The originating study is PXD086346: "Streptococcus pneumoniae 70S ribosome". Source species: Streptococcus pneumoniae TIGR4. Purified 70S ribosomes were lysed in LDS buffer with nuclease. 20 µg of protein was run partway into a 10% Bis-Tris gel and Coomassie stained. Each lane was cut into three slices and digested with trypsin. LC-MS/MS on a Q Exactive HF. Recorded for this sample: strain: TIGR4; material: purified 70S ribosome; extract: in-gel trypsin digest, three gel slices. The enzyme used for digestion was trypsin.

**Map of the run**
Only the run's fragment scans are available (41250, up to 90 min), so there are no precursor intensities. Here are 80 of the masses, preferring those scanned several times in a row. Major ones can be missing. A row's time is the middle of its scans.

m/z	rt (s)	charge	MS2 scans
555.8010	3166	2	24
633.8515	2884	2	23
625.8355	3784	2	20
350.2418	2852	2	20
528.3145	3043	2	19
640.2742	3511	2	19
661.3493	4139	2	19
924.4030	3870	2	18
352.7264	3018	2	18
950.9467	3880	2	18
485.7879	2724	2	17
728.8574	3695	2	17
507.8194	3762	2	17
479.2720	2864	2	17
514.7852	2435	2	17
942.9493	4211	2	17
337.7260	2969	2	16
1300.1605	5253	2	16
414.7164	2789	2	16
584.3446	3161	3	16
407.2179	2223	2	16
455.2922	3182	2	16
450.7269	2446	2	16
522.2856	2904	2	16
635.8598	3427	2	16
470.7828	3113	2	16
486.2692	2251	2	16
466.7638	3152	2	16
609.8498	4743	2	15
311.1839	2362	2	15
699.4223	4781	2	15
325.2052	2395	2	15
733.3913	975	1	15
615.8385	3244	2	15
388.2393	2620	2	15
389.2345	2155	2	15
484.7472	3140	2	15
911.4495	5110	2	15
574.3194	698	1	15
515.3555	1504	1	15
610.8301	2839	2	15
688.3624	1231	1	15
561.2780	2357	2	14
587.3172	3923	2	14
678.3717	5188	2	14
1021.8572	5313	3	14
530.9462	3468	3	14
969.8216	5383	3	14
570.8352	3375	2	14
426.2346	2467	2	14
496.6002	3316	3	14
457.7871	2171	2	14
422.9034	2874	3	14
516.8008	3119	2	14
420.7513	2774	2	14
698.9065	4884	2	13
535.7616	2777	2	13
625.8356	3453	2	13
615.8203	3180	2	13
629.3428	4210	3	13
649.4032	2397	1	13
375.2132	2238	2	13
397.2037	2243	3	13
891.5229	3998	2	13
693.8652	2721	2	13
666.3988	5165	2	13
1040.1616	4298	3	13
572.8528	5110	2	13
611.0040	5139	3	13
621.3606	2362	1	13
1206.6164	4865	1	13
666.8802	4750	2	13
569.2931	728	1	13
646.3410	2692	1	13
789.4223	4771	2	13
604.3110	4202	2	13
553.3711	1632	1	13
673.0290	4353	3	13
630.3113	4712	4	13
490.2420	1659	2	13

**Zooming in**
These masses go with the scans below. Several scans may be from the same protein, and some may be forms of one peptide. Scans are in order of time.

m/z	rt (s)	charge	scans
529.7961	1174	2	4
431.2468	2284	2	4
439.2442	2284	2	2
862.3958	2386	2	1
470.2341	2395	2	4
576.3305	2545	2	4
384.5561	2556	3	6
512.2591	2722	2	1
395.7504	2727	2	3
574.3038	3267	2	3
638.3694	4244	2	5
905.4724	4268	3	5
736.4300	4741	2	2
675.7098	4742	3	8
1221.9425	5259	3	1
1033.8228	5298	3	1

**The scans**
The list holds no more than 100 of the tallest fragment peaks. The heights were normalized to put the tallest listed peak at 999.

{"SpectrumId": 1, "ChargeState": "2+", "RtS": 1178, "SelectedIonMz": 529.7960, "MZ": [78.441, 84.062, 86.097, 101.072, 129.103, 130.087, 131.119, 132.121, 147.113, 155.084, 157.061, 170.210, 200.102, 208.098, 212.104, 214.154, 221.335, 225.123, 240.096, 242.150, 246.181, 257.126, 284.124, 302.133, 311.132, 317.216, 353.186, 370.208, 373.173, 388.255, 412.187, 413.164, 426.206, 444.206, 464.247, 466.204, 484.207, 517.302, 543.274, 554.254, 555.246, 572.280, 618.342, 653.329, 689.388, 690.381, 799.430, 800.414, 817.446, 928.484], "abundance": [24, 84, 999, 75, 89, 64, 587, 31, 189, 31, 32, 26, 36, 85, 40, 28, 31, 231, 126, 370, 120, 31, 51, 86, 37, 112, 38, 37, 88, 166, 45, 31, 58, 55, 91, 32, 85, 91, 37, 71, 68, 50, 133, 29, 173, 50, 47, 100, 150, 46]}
Best hit: LQQATEAAVK
Assignment confidence: firm
Not ruled out: none found
Ion assignments: 86.097: imm. L/I, 242.150: b2, 225.123: b2-NH3, 147.113: y1, 689.388: y7, 388.255: y4, 817.446: y8, 618.342: y6, 246.181: y2, 317.216: y3, 800.414: y8-NH3, 517.302: y5, 464.247: y9-H2O++, 129.103: y1-H2O, 373.173: int. ATEA, 302.133: int. ATE, 101.072: imm. Q, 130.087: y1-NH3, 284.124: int. ATE-H2O, 799.430: y8-H2O, 928.484: y9-NH3, 353.186: b3-NH3, 370.208: b3, 200.102: int. QA, 257.126: int. QQ, 653.329: b6-H2O, 214.154: a2

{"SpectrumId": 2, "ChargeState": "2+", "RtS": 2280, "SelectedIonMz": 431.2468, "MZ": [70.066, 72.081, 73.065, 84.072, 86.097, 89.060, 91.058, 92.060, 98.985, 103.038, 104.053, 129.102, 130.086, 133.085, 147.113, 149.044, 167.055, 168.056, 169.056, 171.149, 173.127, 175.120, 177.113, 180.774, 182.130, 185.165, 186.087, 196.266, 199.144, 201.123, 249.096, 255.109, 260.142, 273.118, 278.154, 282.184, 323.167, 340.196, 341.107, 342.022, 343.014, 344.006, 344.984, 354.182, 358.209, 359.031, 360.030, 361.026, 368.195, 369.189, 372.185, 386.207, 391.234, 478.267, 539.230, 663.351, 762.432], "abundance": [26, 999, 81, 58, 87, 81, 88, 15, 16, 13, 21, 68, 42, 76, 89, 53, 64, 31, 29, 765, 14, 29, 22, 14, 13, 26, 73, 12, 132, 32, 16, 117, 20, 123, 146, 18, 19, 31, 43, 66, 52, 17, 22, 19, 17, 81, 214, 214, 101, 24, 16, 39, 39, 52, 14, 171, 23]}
Best hit: VVGQSIMK
Assignment confidence: firm
Not ruled out: none found
Ion assignments: 72.081: imm. V, 171.149: a2, 663.351: y6, 278.154: y2, 199.144: b2, 273.118: int. GQS, 255.109: int. GQS-H2O, 147.113: y1, 86.097: imm. L/I, 186.087: int. GQ, 129.102: y1-H2O, 478.267: y4, 130.086: y1-NH3, 391.234: y3, 201.123: int. SI, 104.053: imm. M, 260.142: y2-H2O, 372.185: int. VGQS, 173.127: int. SI-CO

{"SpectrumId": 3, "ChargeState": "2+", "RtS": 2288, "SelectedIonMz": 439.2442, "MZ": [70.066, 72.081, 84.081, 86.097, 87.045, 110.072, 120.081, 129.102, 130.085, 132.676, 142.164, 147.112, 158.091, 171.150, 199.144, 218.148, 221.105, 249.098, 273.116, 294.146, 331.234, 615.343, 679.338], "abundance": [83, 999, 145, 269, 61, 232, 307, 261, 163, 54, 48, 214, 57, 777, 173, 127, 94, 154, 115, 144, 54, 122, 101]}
Against scan 2, this peptide measures about 15.99 Da heavier. Recurring here: that scan's b2 and y1. Shifted by that mass: scan 2's y2 to 294.146, y6 to 679.338.
Best hit: VVGQSIM[Oxidation]K
Assignment confidence: good
Not ruled out: none found
Ion assignments: 72.081: imm. V, 171.150: a2, 86.097: imm. L/I, 129.102: y1-H2O, 147.112: y1, 199.144: b2, 130.085: y1-NH3, 84.081: imm. K-NH3, 294.146: y2, 615.343: y6-CH4SO, 679.338: y6

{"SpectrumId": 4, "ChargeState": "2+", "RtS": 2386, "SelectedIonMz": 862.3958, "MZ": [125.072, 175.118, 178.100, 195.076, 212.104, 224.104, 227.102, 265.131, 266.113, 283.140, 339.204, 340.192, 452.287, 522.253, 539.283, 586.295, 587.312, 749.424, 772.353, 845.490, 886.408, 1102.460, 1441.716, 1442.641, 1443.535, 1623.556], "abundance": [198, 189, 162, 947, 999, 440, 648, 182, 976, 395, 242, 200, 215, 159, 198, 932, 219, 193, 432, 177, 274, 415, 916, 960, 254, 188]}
Best hit: NPAPEISENGEPGQER
Assignment confidence: good
Not ruled out: none found
Ion assignments: 212.104: b2, 266.113: b3-NH3, 195.076: b2-NH3, 586.295: y5, 227.102: int. PE, 772.353: y7, 1102.460: y10, 283.140: b3, 886.408: y8, 175.118: y1, 265.131: b3-H2O

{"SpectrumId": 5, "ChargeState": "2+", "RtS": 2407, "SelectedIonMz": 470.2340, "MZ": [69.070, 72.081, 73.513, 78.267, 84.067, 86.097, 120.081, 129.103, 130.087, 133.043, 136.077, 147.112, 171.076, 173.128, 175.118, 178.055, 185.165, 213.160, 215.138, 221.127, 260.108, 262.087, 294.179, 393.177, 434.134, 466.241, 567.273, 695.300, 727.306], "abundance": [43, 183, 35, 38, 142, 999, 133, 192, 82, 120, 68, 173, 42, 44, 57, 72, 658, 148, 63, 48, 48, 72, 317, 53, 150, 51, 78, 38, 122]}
Best hit: IVC[Carbamidomethyl]TGDFK
Assignment confidence: firm
Not ruled out: none found
Ion assignments: 86.097: imm. L/I, 185.165: a2, 294.179: y2, 129.103: y1-H2O, 72.081: imm. V, 147.112: y1, 434.134: int. C[Carbamidomethyl]TGD, 213.160: b2, 120.081: imm. F, 727.306: y6, 133.043: imm. C(cam), 130.087: y1-NH3, 567.273: y5, 260.108: int. VC[Carbamidomethyl]

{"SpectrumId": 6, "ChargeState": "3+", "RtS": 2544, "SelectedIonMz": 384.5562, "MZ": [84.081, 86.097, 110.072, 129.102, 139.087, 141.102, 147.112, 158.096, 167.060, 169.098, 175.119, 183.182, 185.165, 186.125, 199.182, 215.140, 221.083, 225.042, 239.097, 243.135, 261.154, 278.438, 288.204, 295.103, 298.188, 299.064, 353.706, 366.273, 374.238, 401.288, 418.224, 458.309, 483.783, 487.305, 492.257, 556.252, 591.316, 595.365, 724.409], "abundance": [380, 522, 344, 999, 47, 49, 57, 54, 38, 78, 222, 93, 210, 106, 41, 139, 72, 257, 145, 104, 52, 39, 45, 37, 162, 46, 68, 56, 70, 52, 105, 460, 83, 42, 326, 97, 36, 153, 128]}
Best hit: GKLEEHGLLR
Assignment confidence: firm
Not ruled out: none found
Ion assignments: 86.097: imm. L/I, 458.309: y4, 84.081: imm. K-NH3, 110.072: imm. H, 175.119: y1, 298.188: y5++, 595.365: y5, 215.140: int. LE-CO, 724.409: y6, 186.125: b2, 418.224: y7-H2O++, 243.135: int. LE, 169.098: b2-NH3, 353.706: y6-H2O++, 401.288: y3, 141.102: b3-H2O++, 288.204: y2

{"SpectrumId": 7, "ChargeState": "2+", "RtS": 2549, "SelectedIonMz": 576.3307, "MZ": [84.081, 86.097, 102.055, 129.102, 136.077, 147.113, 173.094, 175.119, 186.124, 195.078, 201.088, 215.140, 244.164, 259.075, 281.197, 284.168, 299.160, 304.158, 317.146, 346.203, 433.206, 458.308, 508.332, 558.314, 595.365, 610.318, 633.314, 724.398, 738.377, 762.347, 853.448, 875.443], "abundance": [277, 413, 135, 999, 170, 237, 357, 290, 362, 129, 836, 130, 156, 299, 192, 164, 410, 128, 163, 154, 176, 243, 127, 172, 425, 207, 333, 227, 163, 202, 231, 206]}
Same neutral mass as scan 6, at another charge and at about the same time. The peaks in common include that scan's b2, y1, y4, y5 and y6.
Best hit: GKLEEHGLLR
Assignment confidence: firm
Not ruled out: none found
Ion assignments: 595.365: y5, 86.097: imm. L/I, 186.124: b2, 175.119: y1, 84.081: imm. K-NH3, 458.308: y4, 853.448: y7, 724.398: y6, 281.197: b3-H2O, 102.055: imm. E

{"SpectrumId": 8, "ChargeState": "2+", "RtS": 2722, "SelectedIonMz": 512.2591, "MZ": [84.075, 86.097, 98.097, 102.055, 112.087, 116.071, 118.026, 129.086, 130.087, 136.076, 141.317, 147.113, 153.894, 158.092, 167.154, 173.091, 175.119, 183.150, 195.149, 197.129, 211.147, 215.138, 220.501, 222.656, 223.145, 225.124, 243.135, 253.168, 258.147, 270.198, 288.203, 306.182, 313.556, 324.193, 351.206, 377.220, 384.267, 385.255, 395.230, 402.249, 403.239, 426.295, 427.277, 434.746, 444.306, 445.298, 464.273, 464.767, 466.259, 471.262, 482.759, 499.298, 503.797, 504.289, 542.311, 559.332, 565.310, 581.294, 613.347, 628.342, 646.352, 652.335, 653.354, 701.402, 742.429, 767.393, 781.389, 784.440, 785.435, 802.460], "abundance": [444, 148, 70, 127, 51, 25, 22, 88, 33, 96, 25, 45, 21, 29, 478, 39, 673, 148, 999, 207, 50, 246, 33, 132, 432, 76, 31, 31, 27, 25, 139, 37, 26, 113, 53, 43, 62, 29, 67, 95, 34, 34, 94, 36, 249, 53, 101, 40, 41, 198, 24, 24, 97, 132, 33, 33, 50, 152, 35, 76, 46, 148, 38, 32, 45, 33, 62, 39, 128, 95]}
Best hit: ELESYNLR
Assignment confidence: firm
Not ruled out: none found
Ion assignments: 175.119: y1, 215.138: a2, 652.335: y5, 86.097: imm. L/I, 288.203: y2, 102.055: a1, 136.076: imm. Y, 402.249: y3, 225.124: b2-H2O, 781.389: y6, 112.087: imm. R-NH3, 565.310: y4, 243.135: b2, 158.092: y1-NH3

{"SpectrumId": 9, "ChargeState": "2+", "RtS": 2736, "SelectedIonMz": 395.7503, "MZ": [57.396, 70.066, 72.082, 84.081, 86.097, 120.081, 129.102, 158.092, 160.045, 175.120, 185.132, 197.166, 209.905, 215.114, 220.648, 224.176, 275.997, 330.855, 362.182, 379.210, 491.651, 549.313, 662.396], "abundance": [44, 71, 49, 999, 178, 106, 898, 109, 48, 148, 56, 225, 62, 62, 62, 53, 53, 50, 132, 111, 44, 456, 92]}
Best hit: KIAVFGR
Assignment confidence: firm
Not ruled out: none found
Ion assignments: 84.081: imm. K-NH3, 549.313: y5, 86.097: imm. L/I, 175.120: y1, 362.182: y3-NH3, 379.210: y3, 158.092: y1-NH3, 120.081: imm. F, 662.396: y6, 215.114: y2-NH3, 224.176: b2-H2O, 72.082: imm. V

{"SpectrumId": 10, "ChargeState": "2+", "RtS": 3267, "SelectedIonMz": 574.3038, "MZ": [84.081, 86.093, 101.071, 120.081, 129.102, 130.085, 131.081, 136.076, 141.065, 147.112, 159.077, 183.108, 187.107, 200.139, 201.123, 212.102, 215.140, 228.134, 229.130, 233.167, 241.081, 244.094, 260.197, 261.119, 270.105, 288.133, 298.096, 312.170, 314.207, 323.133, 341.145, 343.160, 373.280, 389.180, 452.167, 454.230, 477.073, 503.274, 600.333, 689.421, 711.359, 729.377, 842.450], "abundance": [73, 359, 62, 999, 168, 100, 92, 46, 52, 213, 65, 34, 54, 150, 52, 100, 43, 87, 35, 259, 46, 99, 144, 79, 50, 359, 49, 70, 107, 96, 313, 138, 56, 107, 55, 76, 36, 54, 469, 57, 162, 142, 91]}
Best hit: GTFIEPNEIK
Assignment confidence: firm
Not ruled out: none found
Ion assignments: 120.081: imm. F, 600.333: y5, 288.133: b3-H2O, 341.145: int. EPN, 147.112: y1, 129.102: y1-H2O, 711.359: y6-H2O, 260.197: y2, 729.377: y6, 130.085: y1-NH3, 212.102: int. PN, 244.094: int. NE, 323.133: int. EPN-H2O, 131.081: a2, 842.450: y7, 454.230: int. IEPN, 84.081: imm. K-NH3, 159.077: b2, 503.274: y4, 141.065: b2-H2O

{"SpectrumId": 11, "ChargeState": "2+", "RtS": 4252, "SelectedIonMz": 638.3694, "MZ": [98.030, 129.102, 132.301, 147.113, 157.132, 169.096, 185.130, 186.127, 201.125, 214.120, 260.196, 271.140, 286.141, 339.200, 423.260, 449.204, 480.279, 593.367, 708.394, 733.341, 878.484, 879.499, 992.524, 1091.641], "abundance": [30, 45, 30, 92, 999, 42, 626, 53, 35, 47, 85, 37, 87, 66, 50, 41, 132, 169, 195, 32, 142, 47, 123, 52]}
Best hit: AIVNGIDLGYIK
Assignment confidence: firm
Not ruled out: none found
Ion assignments: 157.132: a2, 185.130: b2, 708.394: y6, 593.367: y5, 878.484: y8, 480.279: y4, 992.524: y9, 147.113: y1, 286.141: int. GID, 260.196: y2, 423.260: y3, 214.120: int. VN, 129.102: y1-H2O, 449.204: int. DLGY, 271.140: int. VNG

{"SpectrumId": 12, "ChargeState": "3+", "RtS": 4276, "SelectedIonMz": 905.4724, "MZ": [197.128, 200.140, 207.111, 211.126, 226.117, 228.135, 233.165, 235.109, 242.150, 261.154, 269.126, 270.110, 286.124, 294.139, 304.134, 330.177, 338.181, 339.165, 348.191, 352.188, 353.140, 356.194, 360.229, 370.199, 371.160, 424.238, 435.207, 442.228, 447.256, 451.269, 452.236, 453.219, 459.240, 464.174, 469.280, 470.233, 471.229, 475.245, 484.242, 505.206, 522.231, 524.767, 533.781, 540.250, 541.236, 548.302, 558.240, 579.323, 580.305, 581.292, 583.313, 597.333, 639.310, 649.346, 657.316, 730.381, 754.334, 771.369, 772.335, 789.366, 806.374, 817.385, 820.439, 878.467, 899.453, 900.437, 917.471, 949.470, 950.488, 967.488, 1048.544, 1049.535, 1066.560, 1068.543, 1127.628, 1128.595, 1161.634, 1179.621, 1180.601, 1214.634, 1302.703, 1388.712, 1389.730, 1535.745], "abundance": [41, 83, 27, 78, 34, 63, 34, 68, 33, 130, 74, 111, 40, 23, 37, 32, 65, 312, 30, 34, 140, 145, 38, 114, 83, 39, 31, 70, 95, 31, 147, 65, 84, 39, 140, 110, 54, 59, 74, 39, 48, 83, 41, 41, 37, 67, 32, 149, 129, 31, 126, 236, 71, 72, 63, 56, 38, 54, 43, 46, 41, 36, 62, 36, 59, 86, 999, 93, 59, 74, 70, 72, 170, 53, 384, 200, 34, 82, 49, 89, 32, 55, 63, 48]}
Best hit: QVQLQPGDTVIFSSSPIPGNTTSVNK
Assignment confidence: firm
Not ruled out: none found
Ion assignments: 917.471: y9, 339.165: b3-NH3, 597.333: b5, 1066.560: b10, 579.323: b5-H2O, 356.194: b3, 469.280: b4, 261.154: y2, 580.305: b5-NH3, 583.313: int. PGDTVI, 270.110: int. PGD, 447.256: y4, 949.470: b9-H2O, 1214.634: y12, 900.437: y9-NH3, 459.240: y9++, 371.160: int. PGDT, 200.140: a2, 1179.621: b11, 967.488: b9, 269.126: int. PGN, 649.346: y6, 1049.535: b10-NH3, 1048.544: b10-H2O, 235.109: int. FS, 548.302: y5, 338.181: b3-H2O, 228.135: b2, 899.453: precursor-H2O+++, 1388.712: y14, 1535.745: y15, 360.229: y3, 226.117: int. QP, 1161.634: b11-H2O, 242.150: int. QL, 451.269: b4-H2O, 348.191: int. IFS, 207.111: int. FS-CO

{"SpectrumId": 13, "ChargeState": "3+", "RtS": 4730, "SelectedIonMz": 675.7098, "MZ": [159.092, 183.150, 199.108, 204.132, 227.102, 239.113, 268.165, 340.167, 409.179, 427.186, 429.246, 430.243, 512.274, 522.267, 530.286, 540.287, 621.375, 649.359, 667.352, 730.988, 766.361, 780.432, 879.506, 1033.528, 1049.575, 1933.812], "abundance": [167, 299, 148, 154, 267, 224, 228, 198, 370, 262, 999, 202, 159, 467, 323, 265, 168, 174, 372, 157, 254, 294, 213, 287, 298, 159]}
Best hit: TTHSIPEPLGIVIHTPQGK
Assignment confidence: firm
Not ruled out: none found
Ion assignments: 429.246: y4, 522.267: b5-H2O, 667.352: y6, 409.179: b4-H2O, 530.286: y5, 780.432: y7, 1033.528: b10, 227.102: int. PE, 540.287: b5, 427.186: b4, 766.361: b7, 268.165: int. PLG, 239.113: int. TH, 879.506: y8, 340.167: b3, 621.375: y12-H2O++, 512.274: y5-H2O, 204.132: y2, 199.108: int. TP

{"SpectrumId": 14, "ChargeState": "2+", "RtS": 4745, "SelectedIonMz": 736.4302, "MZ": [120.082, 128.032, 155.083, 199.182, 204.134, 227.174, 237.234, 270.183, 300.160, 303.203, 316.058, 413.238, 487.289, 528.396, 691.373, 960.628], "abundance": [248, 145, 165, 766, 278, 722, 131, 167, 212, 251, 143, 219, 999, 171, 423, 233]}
Best hit: ILADVGLVGFPSVGK
Assignment confidence: good
Not ruled out: none found
Ion assignments: 487.289: y5, 199.182: a2, 227.174: b2, 691.373: y7, 204.134: y2, 303.203: y3, 120.082: imm. F, 413.238: b4, 270.183: int. VGL

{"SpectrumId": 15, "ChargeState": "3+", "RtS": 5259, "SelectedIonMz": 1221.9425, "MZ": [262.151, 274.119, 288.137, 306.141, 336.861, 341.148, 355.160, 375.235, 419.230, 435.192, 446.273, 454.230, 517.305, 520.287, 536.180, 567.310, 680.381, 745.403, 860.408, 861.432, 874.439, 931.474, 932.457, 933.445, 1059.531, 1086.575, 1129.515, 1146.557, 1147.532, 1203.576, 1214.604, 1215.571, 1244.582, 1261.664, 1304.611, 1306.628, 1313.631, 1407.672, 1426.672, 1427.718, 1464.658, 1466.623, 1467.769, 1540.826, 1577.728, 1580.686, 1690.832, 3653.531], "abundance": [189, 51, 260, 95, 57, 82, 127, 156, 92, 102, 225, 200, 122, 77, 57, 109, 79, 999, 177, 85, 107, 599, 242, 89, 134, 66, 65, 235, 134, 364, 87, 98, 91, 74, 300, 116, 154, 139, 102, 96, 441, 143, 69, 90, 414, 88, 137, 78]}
Best hit: GTFIEPNEIKDYPAGEVLILC[Carbamidomethyl]TGSQGEPMAALSR
Assignment confidence: firm
Not ruled out: none found
Ion assignments: 745.403: y7, 931.474: y9, 1464.658: y14, 1577.728: y15, 1203.576: y12, 1304.611: y13, 288.137: b3-H2O, 1146.557: y11, 446.273: y4, 454.230: int. IEPN, 262.151: y2, 375.235: y3, 1407.672: b12, 1690.832: y16, 1059.531: y10, 355.160: int. PAGE, 517.305: y5, 567.310: int. PAGEVL, 874.439: y8, 306.141: b3, 419.230: b4, 341.148: int. EPN, 1129.515: y11-NH3

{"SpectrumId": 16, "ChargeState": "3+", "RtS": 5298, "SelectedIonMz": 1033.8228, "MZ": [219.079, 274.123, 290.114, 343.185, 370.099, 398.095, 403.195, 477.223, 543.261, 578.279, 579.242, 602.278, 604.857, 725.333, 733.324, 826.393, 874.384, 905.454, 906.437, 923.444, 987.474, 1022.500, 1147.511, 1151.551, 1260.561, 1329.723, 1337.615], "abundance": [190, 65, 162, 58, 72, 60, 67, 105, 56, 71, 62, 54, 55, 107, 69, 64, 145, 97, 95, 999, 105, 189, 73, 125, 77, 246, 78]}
Best hit: M[Oxidation]AALGEEGVLC[Carbamidomethyl]LLSDSTNAEVPTFTNSEK
Assignment confidence: good
Not ruled out: none found
Ion assignments: 923.444: y8, 219.079: b2, 1022.500: y9, 290.114: b3, 874.384: b9, 1151.551: y10, 725.333: y6, 987.474: b10, 477.223: y4, 905.454: y8-H2O, 906.437: y8-NH3, 1147.511: b11, 578.279: y5, 403.195: b4, 826.393: y7

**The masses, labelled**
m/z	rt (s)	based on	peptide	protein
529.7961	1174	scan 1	LQQATEAAVK	rnj
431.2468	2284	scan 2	VVGQSIMK	rnj
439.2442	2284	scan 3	VVGQSIM[Oxidation]K	rnj
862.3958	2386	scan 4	NPAPEISENGEPGQER	obg
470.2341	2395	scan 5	IVC[Carbamidomethyl]TGDFK	rnj
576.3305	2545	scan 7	GKLEEHGLLR	rnj
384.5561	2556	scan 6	GKLEEHGLLR	rnj
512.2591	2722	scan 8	ELESYNLR	obg
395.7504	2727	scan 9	KIAVFGR	rnj
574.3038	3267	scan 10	GTFIEPNEIK	rnj
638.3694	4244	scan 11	AIVNGIDLGYIK	rnj
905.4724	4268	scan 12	QVQLQPGDTVIFSSSPIPGNTTSVNK	rnj
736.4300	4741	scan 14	ILADVGLVGFPSVGK	obg
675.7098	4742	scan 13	TTHSIPEPLGIVIHTPQGK	rnj
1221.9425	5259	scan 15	GTFIEPNEIKDYPAGEVLILC[Carbamidomethyl]TGSQGEPMAALSR	rnj
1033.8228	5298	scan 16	M[Oxidation]AALGEEGVLC[Carbamidomethyl]LLSDSTNAEVPTFTNSEK	rnj

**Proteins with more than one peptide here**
- Scans 1, 2, 3, 5, 6, 7, 9, 10, 11, 12, 13, 15 and 16: 11 peptides of Ribonuclease J (rnj, A0A0H2UN05). These scans cover residues 107-116, 141-167, 182-218, 239-248, 252-258, 263-274, 278-311 and 319-344 of its 559 residues.
- Scans 4, 8 and 14: 3 peptides of GTPase Obg (obg, Q97QW8). These scans cover residues 134-149, 157-171 and 264-271 of its 434 residues.